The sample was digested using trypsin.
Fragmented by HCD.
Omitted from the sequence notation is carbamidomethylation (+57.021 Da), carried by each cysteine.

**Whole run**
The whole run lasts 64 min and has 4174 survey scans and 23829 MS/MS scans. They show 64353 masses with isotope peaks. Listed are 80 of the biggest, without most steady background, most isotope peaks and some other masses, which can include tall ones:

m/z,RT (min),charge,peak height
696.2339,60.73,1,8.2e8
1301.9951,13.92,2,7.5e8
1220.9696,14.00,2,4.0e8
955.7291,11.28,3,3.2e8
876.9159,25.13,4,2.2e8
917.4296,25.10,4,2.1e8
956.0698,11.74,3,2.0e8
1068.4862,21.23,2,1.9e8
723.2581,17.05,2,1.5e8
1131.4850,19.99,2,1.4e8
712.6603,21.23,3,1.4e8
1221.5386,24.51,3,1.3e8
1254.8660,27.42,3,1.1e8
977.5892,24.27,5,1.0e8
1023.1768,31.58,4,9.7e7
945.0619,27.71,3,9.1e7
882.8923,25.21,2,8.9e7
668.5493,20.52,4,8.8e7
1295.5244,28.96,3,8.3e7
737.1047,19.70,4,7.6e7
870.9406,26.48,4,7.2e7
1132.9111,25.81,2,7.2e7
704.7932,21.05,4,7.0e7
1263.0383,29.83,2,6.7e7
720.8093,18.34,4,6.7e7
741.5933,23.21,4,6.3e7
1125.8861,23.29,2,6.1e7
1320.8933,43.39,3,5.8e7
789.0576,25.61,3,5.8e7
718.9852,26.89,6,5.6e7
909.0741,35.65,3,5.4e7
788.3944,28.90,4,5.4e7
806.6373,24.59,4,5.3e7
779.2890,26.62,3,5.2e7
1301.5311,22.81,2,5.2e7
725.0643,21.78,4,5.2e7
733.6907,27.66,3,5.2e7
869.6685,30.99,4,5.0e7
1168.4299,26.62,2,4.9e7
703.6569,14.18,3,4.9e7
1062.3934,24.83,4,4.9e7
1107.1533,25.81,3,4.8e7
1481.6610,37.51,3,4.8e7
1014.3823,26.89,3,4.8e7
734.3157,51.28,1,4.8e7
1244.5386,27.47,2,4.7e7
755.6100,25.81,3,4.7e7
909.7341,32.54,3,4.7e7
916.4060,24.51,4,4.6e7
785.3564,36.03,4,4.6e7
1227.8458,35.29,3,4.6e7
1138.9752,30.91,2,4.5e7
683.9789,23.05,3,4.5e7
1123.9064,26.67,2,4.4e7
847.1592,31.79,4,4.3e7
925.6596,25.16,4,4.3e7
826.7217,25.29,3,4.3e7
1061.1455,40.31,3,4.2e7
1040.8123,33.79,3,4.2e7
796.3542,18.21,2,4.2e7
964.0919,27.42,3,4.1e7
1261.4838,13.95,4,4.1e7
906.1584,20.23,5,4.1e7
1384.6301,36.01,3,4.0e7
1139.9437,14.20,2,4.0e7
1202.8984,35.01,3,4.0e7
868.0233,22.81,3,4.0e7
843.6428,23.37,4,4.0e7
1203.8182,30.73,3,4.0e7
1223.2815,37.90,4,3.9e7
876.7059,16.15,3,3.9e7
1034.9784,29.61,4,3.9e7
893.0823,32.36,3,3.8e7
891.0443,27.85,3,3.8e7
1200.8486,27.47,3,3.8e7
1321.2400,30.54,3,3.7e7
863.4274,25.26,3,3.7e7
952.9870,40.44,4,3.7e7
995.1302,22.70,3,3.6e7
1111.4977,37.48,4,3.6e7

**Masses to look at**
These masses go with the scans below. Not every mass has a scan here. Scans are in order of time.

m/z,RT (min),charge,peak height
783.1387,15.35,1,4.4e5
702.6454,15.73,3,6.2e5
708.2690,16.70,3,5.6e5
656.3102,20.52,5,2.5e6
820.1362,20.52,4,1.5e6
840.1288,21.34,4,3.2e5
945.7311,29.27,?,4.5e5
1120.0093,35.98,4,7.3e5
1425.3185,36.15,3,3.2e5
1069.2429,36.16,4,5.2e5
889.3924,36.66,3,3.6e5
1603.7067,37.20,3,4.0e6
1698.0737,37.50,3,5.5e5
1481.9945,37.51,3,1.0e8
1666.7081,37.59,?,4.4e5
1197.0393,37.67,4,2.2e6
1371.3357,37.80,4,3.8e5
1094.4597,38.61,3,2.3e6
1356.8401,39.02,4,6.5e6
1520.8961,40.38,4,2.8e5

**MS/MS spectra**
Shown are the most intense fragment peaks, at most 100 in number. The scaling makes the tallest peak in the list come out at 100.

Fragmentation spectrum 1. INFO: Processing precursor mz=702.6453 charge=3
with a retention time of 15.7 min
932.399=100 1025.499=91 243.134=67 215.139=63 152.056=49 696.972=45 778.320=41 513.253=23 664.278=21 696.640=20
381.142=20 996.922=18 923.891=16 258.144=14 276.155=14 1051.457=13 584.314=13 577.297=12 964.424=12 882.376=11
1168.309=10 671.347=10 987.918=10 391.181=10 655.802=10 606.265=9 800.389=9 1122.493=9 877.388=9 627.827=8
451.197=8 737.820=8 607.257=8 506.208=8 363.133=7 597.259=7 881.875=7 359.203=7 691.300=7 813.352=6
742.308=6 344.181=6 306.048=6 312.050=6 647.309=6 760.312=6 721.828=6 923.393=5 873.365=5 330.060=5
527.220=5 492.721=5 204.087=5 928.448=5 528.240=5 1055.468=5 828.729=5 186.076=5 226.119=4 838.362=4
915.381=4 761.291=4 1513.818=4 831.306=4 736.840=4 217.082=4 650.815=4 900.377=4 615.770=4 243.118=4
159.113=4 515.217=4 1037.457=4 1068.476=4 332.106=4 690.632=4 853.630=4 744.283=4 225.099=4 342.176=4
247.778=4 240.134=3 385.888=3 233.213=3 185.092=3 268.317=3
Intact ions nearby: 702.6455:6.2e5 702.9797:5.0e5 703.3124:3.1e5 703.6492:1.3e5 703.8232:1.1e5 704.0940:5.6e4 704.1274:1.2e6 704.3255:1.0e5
Fragment annotation:
mz,ion
215.14,a2
217.08,internal TD
225.10,internal HS
243.13,b2
258.14,y2-H2O
276.16,y2
332.11,internal TDD
344.18,b3
391.18,y3
492.72,b9^2
506.21,y4
528.24,b10^2
606.27,b12-H2O^2
607.26,y5
655.80,b13-H2O^2
664.28,y6
696.64,prec-H2O^3
696.97,prec-NH3^3
721.83,b14^2
737.82,y14^2
760.31,y7-H2O
761.29,y7-NH3
778.32,y7
838.36,y16^2
873.37,y17-NH3^2
877.39,y8
881.88,y17^2
882.38,y17^2 M+1
923.39,y18-H2O^2
923.89,y18-NH3^2
932.40,y18^2
964.42,y9
987.92,y19-H2O^2
996.92,y19^2
1037.46,b10-H2O
1051.46,y10
1055.47,b10
1122.49,y11
Assignment: IETSSNHSQASSVNGTDDEK
Reliability: high

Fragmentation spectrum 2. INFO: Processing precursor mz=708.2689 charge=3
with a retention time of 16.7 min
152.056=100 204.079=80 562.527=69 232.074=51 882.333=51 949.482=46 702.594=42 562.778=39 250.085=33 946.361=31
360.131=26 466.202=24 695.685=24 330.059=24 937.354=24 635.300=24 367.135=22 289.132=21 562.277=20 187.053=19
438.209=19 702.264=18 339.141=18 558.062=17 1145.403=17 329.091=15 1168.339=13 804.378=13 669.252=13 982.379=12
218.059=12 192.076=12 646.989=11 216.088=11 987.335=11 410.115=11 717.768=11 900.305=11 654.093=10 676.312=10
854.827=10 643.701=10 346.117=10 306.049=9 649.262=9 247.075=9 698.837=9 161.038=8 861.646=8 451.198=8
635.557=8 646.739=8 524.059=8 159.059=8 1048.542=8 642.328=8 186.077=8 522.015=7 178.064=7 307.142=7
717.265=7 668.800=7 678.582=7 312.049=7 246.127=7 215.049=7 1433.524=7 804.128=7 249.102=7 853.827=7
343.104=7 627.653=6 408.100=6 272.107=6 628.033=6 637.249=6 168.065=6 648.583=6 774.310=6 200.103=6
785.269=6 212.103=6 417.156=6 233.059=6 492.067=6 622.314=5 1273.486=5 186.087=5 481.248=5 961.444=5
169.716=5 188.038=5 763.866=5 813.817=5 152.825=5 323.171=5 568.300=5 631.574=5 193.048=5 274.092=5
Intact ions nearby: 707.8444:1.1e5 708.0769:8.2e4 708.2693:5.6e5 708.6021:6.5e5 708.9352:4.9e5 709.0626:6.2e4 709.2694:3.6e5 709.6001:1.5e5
Fragment annotation:
mz,ion
204.08,a2
232.07,b2
250.09,y2
343.10,b3-NH3
346.12,internal QGC
360.13,b3
408.10,internal CSC
410.12,y3
417.16,b4
637.25,y11^2
702.26,prec-H2O^3
702.59,prec-NH3^3
717.27,y12^2
717.77,y12^2 M+1
785.27,y6
813.82,b14^2
853.83,y14^2
882.33,y15^2
900.31,y7
937.35,b16^2
946.36,y16^2
987.34,y8
1145.40,y10
1273.49,y11
1433.52,y12
Assignment: CAQGCICKGTSDKCSCCA
Reliability: high

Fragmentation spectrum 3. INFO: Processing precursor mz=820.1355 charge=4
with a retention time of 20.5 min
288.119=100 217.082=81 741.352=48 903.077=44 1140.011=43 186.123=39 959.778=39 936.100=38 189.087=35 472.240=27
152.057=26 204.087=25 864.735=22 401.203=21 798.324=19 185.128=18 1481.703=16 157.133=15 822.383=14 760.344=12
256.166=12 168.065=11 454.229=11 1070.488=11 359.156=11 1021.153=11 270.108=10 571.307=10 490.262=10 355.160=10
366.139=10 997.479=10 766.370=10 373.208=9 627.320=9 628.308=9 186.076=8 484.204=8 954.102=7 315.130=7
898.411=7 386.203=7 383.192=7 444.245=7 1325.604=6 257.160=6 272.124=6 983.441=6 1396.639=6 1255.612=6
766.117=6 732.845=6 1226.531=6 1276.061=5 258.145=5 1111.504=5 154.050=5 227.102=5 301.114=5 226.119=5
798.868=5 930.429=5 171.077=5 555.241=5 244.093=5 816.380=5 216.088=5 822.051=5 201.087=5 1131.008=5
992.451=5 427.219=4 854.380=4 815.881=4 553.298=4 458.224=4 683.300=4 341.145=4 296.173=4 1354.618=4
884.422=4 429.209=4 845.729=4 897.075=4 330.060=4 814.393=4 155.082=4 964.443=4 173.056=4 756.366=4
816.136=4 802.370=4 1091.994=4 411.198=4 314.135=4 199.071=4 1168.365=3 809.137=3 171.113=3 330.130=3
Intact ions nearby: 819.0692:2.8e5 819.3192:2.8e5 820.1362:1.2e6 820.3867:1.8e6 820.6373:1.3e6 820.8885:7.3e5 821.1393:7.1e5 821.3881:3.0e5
Fragment annotation:
mz,ion
155.08,internal PG
157.13,internal AL-CO
171.11,internal AV
173.06,internal DG
185.13,internal AL
186.12,internal GK
189.09,a2
199.07,b2-H2O
201.09,internal EA
217.08,b2
226.12,internal PGA
227.10,internal PE
244.09,internal QD
256.17,internal ALA
257.16,y2-H2O
258.15,y2-NH3
270.11,b3-H2O
272.12,internal VDG
288.12,b3
301.11,internal DGAG
315.13,internal AQD
330.13,internal AEE
341.15,internal QDP
355.16,internal PGAE
373.21,a4
383.19,b4-H2O
386.20,y3-NH3
401.20,b4
444.25,a5
454.23,b5-H2O
472.24,b5
484.20,internal PGAEE
490.26,y4
553.30,b6-H2O
555.24,internal PGAEEA
571.31,b6
627.32,y5
628.31,y11^2
732.85,b16-H2O^2
741.35,y13^2
756.37,y6
760.34,y21^3
766.12,y30^4
766.37,y30^4 M+1
798.87,y14^2
814.39,b9
815.88,prec-NH3^4
816.14,prec-NH3^4 M+1
816.38,prec-NH3^4 M+2
822.05,y23^3
845.73,y24^3
854.38,y15-NH3^2
864.74,y25^3
884.42,y7
898.41,y16^2
903.08,y26^3
936.10,y27^3
959.78,y28^3
997.48,y29^3
1021.15,y30^3
1070.49,y9
1131.01,y21-H2O^2
1140.01,y21^2
1255.61,y11
1481.70,y13
Assignment: SEALAVDGAGKPGAEEAQDPEGKGEQEHSQQK
Reliability: high

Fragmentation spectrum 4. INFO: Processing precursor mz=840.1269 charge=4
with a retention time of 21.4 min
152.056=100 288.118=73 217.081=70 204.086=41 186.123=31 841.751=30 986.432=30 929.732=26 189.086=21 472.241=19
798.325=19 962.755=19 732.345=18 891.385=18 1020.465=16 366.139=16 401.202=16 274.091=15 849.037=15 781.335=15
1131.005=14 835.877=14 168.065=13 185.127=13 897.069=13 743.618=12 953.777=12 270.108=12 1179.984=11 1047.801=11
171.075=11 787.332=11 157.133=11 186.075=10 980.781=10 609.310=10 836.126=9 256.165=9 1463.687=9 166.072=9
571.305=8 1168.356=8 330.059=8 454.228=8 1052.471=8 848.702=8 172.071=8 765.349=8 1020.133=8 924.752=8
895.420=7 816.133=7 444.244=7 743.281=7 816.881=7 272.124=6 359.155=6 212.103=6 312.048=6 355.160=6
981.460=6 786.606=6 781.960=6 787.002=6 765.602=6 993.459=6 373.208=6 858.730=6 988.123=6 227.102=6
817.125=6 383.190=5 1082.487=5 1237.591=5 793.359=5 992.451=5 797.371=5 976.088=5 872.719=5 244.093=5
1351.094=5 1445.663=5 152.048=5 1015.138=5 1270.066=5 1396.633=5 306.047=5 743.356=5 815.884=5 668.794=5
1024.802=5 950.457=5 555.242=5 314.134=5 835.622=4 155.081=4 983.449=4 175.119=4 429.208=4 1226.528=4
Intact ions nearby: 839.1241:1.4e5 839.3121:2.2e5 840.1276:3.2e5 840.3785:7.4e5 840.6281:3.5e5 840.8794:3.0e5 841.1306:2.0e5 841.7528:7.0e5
Against scan 3, the neutral mass is about 79.97 Da heavier. Shared peaks include scan 3's b2, b3, b4, b5 and b6. Moved by the same mass, divided by the ion's charge: scan 3's y13^2 to 781.34, y21^2 to 1179.98, y21^3 to 787.00, y23^3 to 848.70, y25^3 to 891.39.
Fragment annotation:
mz,ion
189.09,a2
217.08,b2
244.09,internal DGA
256.17,internal ALA
270.11,b3-H2O
272.12,internal VDG
288.12,b3
355.16,internal PGAE
373.21,a4
383.19,b4-H2O
401.20,b4
444.24,a5
454.23,b5-H2O
472.24,b5
555.24,internal PGAEEA
571.31,b6
609.31,y5-H3PO4
732.35,y13-H3PO4^2
743.36,b8
781.34,y13^2
787.00,y21^3
787.33,y21^3 M+1
835.62,prec-H2O^4
835.88,prec-NH3^4
836.13,prec-NH3^4 M+1
848.70,y23^3
849.04,y23^3 M+1
891.39,y25^3
929.73,y26^3
962.76,y27^3
986.43,y28^3
1047.80,y30^3
1052.47,y9-H3PO4
1082.49,y20-H3PO4^2
1131.01,y21-H3PO4^2
1179.98,y21^2
1237.59,y11-H3PO4
1463.69,y13-H3PO4
Assignment: SEALAVDGAGKPGAEEAQDPEGKGEQEHS[Phospho]QQK
Reliability: medium

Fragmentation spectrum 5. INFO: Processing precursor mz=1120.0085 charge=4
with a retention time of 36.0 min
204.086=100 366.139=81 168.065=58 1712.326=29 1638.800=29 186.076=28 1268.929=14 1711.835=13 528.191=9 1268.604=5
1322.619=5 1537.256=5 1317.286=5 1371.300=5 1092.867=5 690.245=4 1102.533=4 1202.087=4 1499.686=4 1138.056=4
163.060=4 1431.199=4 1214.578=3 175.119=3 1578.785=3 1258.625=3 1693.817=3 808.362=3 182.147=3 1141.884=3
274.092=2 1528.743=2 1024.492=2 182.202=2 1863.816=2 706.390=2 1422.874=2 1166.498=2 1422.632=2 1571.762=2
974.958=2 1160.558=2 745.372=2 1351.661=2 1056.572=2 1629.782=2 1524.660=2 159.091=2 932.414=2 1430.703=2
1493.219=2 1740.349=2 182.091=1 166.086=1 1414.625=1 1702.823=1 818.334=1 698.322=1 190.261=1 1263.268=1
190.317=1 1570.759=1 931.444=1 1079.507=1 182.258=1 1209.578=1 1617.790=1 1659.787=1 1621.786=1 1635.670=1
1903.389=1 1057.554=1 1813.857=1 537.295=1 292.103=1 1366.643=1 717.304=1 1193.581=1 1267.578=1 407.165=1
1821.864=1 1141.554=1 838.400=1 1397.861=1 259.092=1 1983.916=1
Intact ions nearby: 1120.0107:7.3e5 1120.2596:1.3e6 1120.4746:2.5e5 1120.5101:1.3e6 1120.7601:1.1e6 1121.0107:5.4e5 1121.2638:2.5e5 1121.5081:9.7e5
Fragment annotation:
mz,ion
159.09,Imm-W
168.07,HexNAc-2H2O oxonium
175.12,y1
186.08,HexNAc-H2O oxonium
204.09,HexNAc oxonium
366.14,HexHexNAc oxonium
528.19,Hex2HexNAc oxonium
537.30,y9^2
706.39,y6
745.37,y13^2
838.40,y15^2
931.44,y16^2
974.96,y17^2
1024.49,y18^2
1056.57,y9-NH3
1092.87,Y1^3
1102.53,y20^2
1138.06,y21^2
1141.55,Y1+Fuc^3
1141.88,Y1+Fuc^3 M+1
1160.56,Y2^3
1193.58,y22-NH3^2
1202.09,y22^2
1214.58,Y3^3
1258.63,y23^2
1268.60,Y4^3
1268.93,Y4^3 M+1
1322.62,Y5^3
1351.66,y24^2
1430.70,y26^2
1431.20,y26^2 M+1
1537.26,Y0^2
1638.80,Y1^2
1711.84,Y1+Fuc^2
1712.33,Y1+Fuc^2 M+1
1740.35,Y2^2
1983.92,b19-NH3
Assignment: VNGTWLQAGVVSWGEGCAQPNRPGIYTR, glycosylated (about 1404 Da of glycan, composition uncertain)
Reliability: fairly high

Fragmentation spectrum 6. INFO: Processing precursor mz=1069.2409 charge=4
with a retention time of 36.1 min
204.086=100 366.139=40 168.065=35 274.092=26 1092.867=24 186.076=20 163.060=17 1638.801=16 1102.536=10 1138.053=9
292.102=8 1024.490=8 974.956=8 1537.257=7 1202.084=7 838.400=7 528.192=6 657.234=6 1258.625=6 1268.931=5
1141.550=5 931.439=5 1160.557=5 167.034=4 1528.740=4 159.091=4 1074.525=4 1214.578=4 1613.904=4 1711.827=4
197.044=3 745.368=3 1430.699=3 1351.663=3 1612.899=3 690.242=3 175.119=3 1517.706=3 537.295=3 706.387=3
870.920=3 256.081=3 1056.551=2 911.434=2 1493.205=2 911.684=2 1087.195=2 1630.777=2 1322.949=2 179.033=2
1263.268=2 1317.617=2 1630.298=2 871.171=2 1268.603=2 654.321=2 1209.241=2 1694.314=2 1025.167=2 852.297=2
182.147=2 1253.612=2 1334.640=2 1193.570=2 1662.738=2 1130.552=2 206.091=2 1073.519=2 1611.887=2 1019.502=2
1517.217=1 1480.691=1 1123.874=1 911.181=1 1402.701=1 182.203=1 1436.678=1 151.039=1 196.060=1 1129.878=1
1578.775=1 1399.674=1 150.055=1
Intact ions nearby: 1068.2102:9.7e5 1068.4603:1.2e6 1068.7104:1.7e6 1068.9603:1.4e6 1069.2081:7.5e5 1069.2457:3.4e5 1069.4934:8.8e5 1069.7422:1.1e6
Fragment annotation:
mz,ion
159.09,Imm-W
168.07,HexNAc-2H2O oxonium
175.12,y1
186.08,HexNAc-H2O oxonium
204.09,HexNAc oxonium
366.14,HexHexNAc oxonium
528.19,Hex2HexNAc oxonium
537.30,y9^2
654.32,b6-NH3
706.39,y6
745.37,y13^2
838.40,y15^2
911.18,Y3^4
911.43,Y3^4 M+1
911.68,Y3^4 M+2
931.44,y16^2
974.96,y17^2
1024.49,y18^2
1025.17,Y0^3
1056.55,y9-NH3
1092.87,Y1^3
1102.54,y20^2
1138.05,y21^2
1141.55,Y1+Fuc^3
1160.56,Y2^3
1193.57,y22-NH3^2
1202.08,y22^2
1209.24,Y2+Fuc^3
1214.58,Y3^3
1258.63,y23^2
1268.60,Y4^3
1268.93,Y4^3 M+1
1351.66,y24^2
1399.67,b26^2
1430.70,y26^2
1537.26,Y0^2
1638.80,Y1^2
1711.83,Y1+Fuc^2
Assignment: VNGTWLQAGVVSWGEGCAQPNRPGIYTR plus an N-glycan near 1200 Da; its composition is open
Reliability: fairly high

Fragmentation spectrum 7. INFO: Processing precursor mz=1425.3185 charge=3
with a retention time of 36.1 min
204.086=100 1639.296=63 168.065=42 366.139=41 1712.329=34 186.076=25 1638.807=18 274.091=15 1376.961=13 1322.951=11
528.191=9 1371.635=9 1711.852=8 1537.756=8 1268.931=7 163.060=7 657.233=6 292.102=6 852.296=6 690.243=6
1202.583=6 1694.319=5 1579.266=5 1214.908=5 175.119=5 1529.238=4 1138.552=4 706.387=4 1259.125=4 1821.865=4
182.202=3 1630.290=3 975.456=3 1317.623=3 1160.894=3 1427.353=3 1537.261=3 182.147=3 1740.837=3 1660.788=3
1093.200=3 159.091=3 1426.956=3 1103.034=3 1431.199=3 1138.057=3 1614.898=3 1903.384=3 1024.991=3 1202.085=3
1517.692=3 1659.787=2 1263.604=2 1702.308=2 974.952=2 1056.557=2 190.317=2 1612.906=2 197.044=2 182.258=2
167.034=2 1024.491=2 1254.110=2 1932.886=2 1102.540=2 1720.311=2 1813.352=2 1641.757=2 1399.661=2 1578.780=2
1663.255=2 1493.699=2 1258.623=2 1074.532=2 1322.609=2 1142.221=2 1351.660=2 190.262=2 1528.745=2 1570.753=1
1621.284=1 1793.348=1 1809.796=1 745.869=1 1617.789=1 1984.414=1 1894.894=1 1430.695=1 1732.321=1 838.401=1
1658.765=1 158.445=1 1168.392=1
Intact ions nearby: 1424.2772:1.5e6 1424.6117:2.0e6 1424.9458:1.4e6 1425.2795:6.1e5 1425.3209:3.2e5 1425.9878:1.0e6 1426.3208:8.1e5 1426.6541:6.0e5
Fragment annotation:
mz,ion
159.09,Imm-W
168.07,HexNAc-2H2O oxonium
175.12,y1
186.08,HexNAc-H2O oxonium
204.09,HexNAc oxonium
366.14,HexHexNAc oxonium
528.19,Hex2HexNAc oxonium
706.39,y6
838.40,y15^2
974.95,y17^2
975.46,y17^2 M+1
1024.49,y18^2
1024.99,y18^2 M+1
1056.56,y9-NH3
1102.54,y20^2
1103.03,y20^2 M+1
1138.06,y21^2
1138.55,y21^2 M+1
1202.09,y22^2
1202.58,y22^2 M+1
1258.62,y23^2
1259.13,y23^2 M+1
1322.61,Y5^3
1351.66,y24^2
1399.66,b26^2
1430.70,y26^2
1431.20,y26^2 M+1
1537.26,Y0^2
1537.76,Y0^2 M+1
1638.81,Y1^2
1639.30,Y1^2 M+1
1658.77,y15-NH3
1813.35,Y2+Fuc^2
Assignment: VNGTWLQAGVVSWGEGCAQPNRPGIYTR, glycosylated (about 1200 Da of glycan, composition uncertain)
Reliability: fairly high

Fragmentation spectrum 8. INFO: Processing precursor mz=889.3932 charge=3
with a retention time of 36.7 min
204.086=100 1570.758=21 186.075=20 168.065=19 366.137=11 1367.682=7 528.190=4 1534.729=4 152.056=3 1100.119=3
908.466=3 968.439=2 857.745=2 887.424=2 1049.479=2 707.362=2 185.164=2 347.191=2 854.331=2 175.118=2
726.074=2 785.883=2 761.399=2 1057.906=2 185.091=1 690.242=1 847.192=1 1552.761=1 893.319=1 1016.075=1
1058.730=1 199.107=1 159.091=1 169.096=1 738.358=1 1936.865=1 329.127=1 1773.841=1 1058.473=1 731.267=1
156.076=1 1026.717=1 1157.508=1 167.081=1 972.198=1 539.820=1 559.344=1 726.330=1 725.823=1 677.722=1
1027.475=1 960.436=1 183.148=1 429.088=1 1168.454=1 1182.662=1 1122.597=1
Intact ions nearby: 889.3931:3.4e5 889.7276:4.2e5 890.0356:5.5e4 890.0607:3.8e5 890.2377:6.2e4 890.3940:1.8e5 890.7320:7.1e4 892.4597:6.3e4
Fragment annotation:
mz,ion
168.07,HexNAc-2H2O oxonium
186.08,HexNAc-H2O oxonium
204.09,HexNAc oxonium
329.13,b3-H2O
347.19,y3
366.14,HexHexNAc oxonium
528.19,Hex2HexNAc oxonium
559.34,y5
761.40,y7
785.88,Y1^2
887.42,Y2^2
908.47,y8
968.44,Y3^2
1049.48,Y4^2
1122.60,y10
1367.68,Y0
1570.76,Y1
1773.84,Y2
Assignment: N[Glycan:HexNAc4Hex3]MTLFSDLVAEK
Reliability: fairly high

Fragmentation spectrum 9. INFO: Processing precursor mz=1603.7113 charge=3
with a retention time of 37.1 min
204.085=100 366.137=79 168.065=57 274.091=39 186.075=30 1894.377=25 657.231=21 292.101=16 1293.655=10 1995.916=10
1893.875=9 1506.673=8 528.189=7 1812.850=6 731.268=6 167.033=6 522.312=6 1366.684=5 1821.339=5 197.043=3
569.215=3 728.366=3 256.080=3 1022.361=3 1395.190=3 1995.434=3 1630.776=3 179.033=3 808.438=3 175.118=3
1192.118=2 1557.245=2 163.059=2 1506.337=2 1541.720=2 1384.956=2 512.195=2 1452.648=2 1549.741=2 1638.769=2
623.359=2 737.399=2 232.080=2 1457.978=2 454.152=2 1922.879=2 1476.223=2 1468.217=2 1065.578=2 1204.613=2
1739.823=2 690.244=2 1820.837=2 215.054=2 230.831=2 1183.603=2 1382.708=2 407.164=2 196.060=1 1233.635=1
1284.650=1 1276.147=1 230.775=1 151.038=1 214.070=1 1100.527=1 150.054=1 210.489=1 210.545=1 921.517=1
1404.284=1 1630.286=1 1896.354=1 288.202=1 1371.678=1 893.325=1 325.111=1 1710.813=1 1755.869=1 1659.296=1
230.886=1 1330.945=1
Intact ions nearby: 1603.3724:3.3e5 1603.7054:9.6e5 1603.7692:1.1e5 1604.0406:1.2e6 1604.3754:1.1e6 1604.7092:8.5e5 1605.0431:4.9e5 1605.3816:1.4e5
Fragment annotation:
mz,ion
168.07,HexNAc-2H2O oxonium
175.12,y1
186.08,HexNAc-H2O oxonium
204.09,HexNAc oxonium
274.09,NeuAc-H2O oxonium
288.20,y2
292.10,NeuAc oxonium
366.14,HexHexNAc oxonium
512.20,HexHexNAcFuc oxonium
522.31,y4
528.19,Hex2HexNAc oxonium
623.36,y5
657.23,HexHexNAcNeuAc oxonium
737.40,y6
808.44,y7
921.52,y8
1065.58,y10
1192.12,Y0^2
1204.61,b12
1293.66,Y1^2
1366.68,Y1+Fuc^2
1395.19,Y2^2
1468.22,Y2+Fuc^2
1476.22,Y3^2
1557.25,Y4^2
Assignment: LGLSFNSISAVDN[Glycan:HexNAc5Hex6Fuc1NeuAc1]GSLANTPHLR with an M+1 precursor
Reliability: fairly high

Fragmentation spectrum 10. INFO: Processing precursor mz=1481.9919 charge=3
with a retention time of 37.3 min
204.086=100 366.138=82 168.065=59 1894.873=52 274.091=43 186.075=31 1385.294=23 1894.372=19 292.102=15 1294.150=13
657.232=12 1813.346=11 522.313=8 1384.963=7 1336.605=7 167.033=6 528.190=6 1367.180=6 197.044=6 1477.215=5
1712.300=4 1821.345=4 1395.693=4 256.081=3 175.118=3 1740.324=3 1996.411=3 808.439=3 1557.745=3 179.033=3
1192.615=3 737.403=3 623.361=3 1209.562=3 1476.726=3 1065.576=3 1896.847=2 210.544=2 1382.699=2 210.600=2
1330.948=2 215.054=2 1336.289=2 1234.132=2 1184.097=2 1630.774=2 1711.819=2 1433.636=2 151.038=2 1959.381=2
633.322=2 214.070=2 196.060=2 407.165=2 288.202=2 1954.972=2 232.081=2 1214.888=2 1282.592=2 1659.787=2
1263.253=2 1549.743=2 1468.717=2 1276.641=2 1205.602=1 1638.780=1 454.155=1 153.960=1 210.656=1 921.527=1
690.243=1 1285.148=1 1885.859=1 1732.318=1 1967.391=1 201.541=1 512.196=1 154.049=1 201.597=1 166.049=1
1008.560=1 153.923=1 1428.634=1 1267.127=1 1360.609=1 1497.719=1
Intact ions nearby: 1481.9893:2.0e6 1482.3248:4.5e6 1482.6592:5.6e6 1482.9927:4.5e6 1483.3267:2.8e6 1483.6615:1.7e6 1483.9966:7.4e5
Fragment annotation: nothing assigned
Assignment: not identified

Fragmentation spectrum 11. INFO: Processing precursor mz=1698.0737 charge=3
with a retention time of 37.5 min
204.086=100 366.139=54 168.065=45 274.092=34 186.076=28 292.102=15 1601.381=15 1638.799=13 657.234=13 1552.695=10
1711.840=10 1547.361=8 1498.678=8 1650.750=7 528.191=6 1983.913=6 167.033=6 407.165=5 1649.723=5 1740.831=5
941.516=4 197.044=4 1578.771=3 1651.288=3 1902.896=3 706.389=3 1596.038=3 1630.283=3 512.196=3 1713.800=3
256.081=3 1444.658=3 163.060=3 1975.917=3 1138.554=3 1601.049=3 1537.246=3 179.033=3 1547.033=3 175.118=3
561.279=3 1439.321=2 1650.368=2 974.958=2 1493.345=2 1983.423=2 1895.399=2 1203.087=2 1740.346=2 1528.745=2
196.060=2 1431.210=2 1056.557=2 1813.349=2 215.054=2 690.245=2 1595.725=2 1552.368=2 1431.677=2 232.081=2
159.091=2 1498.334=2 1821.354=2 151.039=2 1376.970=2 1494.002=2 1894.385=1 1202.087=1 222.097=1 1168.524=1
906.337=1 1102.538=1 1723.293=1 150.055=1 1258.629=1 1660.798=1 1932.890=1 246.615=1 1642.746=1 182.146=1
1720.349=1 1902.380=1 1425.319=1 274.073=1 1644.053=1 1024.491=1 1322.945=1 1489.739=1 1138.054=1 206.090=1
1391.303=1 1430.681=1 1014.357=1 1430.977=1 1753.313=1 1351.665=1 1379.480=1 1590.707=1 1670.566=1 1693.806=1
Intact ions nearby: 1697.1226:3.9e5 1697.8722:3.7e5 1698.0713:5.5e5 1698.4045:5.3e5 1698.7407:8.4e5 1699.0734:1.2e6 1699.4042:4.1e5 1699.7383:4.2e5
Fragment annotation:
mz,ion
159.09,Imm-W
168.07,HexNAc-2H2O oxonium
175.12,y1
186.08,HexNAc-H2O oxonium
204.09,HexNAc oxonium
274.09,NeuAc-H2O oxonium
292.10,NeuAc oxonium
366.14,HexHexNAc oxonium
512.20,HexHexNAcFuc oxonium
528.19,Hex2HexNAc oxonium
657.23,HexHexNAcNeuAc oxonium
706.39,y6
974.96,y17^2
1024.49,y18^2
1056.56,y9-NH3
1102.54,y20^2
1138.05,y21^2
1138.55,y21^2 M+1
1202.09,y22^2
1258.63,y23^2
1351.67,y24^2
1489.74,y13
1537.25,Y0^2
1638.80,Y1^2
1711.84,Y1+Fuc^2
1740.35,Y2^2
1813.35,Y2+Fuc^2
1821.35,Y3^2
1902.38,Y4^2
1902.90,Y4^2 M+1
1983.42,Y5^2
1983.91,b19-NH3
Assignment: VN[Glycan:HexNAc3Hex6Fuc1NeuAc1]GTWLQAGVVSWGEGCAQPNRPGIYTR
Reliability: fairly high

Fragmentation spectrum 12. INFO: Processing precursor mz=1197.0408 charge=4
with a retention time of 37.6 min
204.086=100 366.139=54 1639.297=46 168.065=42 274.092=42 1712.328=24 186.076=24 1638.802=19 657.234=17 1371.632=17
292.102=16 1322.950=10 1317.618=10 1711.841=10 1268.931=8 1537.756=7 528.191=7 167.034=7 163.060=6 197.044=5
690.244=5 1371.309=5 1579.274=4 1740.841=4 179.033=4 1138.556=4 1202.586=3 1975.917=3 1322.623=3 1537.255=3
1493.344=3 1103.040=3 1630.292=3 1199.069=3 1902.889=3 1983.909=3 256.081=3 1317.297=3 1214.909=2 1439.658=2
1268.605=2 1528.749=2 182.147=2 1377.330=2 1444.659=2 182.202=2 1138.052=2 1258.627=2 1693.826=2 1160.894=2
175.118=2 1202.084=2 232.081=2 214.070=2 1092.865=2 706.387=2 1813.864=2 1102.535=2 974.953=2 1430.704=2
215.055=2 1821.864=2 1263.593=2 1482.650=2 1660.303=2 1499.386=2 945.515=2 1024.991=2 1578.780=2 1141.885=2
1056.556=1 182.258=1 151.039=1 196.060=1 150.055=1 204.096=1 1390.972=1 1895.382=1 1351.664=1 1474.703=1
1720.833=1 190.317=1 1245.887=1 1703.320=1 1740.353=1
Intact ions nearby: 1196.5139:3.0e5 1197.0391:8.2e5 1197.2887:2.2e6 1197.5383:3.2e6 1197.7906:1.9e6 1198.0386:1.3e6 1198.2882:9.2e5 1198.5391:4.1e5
Fragment annotation:
mz,ion
168.07,HexNAc-2H2O oxonium
175.12,y1
186.08,HexNAc-H2O oxonium
204.09,HexNAc oxonium
366.14,HexHexNAc oxonium
528.19,Hex2HexNAc oxonium
706.39,y6
974.95,y17^2
1056.56,y9-NH3
1092.87,Y1^3
1102.54,y20^2
1103.04,y20^2 M+1
1138.05,y21^2
1138.56,y21^2 M+1
1202.08,y22^2
1202.59,y22^2 M+1
1258.63,y23^2
1351.66,y24^2
1430.70,y26^2
1537.26,Y0^2
1537.76,Y0^2 M+1
1638.80,Y1^2
1639.30,Y1^2 M+1
1983.91,b19-NH3
Assignment: VNGTWLQAGVVSWGEGCAQPNRPGIYTR carrying about 1712 Da of N-glycan of unsettled composition
Reliability: fairly high

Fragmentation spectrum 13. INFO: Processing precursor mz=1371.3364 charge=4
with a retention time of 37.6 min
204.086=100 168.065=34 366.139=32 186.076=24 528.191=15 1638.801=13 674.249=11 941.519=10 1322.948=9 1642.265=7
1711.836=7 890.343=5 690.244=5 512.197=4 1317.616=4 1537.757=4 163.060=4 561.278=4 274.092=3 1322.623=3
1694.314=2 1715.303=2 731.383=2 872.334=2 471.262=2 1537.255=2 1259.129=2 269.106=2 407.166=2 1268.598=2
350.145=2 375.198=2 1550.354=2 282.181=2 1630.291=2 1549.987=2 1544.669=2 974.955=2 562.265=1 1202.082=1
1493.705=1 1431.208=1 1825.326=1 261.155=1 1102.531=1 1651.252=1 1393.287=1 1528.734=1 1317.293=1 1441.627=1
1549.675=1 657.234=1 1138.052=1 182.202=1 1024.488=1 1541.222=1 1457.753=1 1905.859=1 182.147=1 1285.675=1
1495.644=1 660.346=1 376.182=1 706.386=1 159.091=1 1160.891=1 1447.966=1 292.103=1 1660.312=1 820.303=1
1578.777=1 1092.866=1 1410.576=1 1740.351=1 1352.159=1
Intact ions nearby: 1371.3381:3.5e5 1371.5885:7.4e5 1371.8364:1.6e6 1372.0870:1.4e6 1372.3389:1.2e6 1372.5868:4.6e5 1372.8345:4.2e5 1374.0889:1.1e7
Fragment annotation:
mz,ion
159.09,Imm-W
168.07,HexNAc-2H2O oxonium
186.08,HexNAc-H2O oxonium
204.09,HexNAc oxonium
274.09,NeuAc-H2O oxonium
292.10,NeuAc oxonium
366.14,HexHexNAc oxonium
512.20,HexHexNAcFuc oxonium
528.19,Hex2HexNAc oxonium
657.23,HexHexNAcNeuAc oxonium
706.39,y6
974.96,y17^2
1024.49,y18^2
1092.87,Y1^3
1102.53,y20^2
1138.05,y21^2
1202.08,y22^2
1268.60,Y4^3
1537.26,Y0^2
1537.76,Y0^2 M+1
1638.80,Y1^2
Assignment: VNGTWLQAGVVSWGEGCAQPNRPGIYTR, glycosylated (about 2409 Da of glycan, composition uncertain)
Reliability: fairly high

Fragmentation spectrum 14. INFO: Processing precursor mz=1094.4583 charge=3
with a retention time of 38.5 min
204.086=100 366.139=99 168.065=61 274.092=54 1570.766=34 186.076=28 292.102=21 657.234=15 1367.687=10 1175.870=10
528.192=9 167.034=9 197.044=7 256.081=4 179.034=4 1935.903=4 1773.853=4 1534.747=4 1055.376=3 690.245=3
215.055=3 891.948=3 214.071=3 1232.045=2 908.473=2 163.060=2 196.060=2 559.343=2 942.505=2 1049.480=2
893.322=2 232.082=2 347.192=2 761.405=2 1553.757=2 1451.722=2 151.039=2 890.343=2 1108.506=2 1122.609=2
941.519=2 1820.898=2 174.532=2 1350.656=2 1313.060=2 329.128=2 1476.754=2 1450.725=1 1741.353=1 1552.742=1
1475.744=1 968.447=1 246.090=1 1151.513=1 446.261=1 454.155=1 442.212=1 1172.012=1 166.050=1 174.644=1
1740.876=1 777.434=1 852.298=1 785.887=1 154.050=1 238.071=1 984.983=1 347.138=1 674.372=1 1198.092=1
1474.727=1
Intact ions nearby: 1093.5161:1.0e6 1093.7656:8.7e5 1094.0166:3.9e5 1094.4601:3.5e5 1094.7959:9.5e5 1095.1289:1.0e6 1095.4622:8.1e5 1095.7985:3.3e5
Fragment annotation:
mz,ion
168.07,HexNAc-2H2O oxonium
186.08,HexNAc-H2O oxonium
204.09,HexNAc oxonium
246.09,b2
274.09,NeuAc-H2O oxonium
292.10,NeuAc oxonium
329.13,b3-H2O
347.14,b3
347.19,y3
366.14,HexHexNAc oxonium
442.21,b4-H2O
446.26,y4
528.19,Hex2HexNAc oxonium
559.34,y5
657.23,HexHexNAcNeuAc oxonium
674.37,y6
761.41,y7
785.89,Y1^2
908.47,y8
968.45,Y3^2
1049.48,Y4^2
1122.61,y10
1367.69,Y0
1570.77,Y1
1773.85,Y2
1935.90,Y3
Assignment: N[Glycan:HexNAc4Hex5NeuAc1]MTLFSDLVAEK
Reliability: fairly high

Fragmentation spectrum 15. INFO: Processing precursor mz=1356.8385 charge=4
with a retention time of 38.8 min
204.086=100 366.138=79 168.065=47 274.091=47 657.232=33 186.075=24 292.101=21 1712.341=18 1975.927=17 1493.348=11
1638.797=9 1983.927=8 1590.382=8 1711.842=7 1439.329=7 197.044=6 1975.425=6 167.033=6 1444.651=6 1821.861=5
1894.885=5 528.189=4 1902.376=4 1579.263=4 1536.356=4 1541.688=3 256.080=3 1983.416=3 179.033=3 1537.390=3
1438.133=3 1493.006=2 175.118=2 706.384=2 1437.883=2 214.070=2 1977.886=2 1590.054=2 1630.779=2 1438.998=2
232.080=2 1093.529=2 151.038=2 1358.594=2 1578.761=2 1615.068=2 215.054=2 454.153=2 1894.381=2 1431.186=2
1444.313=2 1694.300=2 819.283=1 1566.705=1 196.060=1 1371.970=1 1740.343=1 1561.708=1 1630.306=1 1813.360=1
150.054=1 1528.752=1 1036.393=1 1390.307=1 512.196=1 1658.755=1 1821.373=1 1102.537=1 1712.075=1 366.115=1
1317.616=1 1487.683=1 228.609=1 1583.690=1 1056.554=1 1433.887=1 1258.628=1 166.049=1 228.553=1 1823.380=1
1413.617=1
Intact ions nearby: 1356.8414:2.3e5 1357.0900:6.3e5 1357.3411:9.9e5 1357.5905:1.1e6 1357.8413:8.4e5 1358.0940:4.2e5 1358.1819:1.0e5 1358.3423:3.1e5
Fragment annotation: nothing assigned
Assignment: unidentified

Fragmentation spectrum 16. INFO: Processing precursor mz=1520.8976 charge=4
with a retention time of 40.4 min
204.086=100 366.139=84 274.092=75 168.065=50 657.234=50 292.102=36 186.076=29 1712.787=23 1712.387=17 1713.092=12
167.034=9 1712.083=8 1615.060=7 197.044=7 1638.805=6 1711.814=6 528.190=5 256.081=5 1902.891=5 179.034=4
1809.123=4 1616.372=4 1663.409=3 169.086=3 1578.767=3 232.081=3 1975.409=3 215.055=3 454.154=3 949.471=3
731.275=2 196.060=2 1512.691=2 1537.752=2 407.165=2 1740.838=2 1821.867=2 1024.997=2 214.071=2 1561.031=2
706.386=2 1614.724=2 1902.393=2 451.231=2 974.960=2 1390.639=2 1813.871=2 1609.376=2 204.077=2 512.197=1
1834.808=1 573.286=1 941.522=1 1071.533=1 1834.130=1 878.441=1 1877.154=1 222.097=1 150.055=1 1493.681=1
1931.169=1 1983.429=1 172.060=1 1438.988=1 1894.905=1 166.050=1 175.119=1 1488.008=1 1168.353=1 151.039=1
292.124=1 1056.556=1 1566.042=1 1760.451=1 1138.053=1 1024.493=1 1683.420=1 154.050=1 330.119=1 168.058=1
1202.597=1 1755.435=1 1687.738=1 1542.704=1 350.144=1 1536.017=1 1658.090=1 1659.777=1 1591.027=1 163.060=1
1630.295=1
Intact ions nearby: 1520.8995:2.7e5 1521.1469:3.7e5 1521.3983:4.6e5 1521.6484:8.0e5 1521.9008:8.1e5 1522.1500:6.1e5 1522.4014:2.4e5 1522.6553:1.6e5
Fragment annotation: nothing assigned
Assignment: none found

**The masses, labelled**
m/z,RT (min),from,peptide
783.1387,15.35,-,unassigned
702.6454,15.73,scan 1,IETSSNHSQASSVNGTDDEK
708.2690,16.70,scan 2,CAQGCICKGTSDKCSCCA
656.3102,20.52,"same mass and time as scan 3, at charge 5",SEALAVDGAGKPGAEEAQDPEGKGEQEHSQQK
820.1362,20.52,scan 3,SEALAVDGAGKPGAEEAQDPEGKGEQEHSQQK
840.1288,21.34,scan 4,SEALAVDGAGKPGAEEAQDPEGKGEQEHS[Phospho]QQK (uncertain)
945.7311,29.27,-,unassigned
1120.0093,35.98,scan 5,"VNGTWLQAGVVSWGEGCAQPNRPGIYTR with an N-glycan of about 1404 Da, composition not settled"
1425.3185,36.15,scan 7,"VNGTWLQAGVVSWGEGCAQPNRPGIYTR with an N-glycan of about 1200 Da, composition not settled"
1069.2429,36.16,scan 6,VNGTWLQAGVVSWGEGCAQPNRPGIYTR plus an N-glycan near 1200 Da; its composition is open
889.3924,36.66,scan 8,N[Glycan:HexNAc4Hex3]MTLFSDLVAEK
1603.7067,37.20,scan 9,LGLSFNSISAVDN[Glycan:HexNAc5Hex6Fuc1NeuAc1]GSLANTPHLR with an M+1 precursor
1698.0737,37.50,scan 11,VN[Glycan:HexNAc3Hex6Fuc1NeuAc1]GTWLQAGVVSWGEGCAQPNRPGIYTR
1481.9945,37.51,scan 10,unassigned
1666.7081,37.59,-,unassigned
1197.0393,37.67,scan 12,VNGTWLQAGVVSWGEGCAQPNRPGIYTR carrying about 1712 Da of N-glycan of unsettled composition
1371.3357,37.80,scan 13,VNGTWLQAGVVSWGEGCAQPNRPGIYTR carrying about 2409 Da of N-glycan of unsettled composition
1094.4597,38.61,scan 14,N[Glycan:HexNAc4Hex5NeuAc1]MTLFSDLVAEK
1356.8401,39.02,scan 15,unassigned
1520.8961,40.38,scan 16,unassigned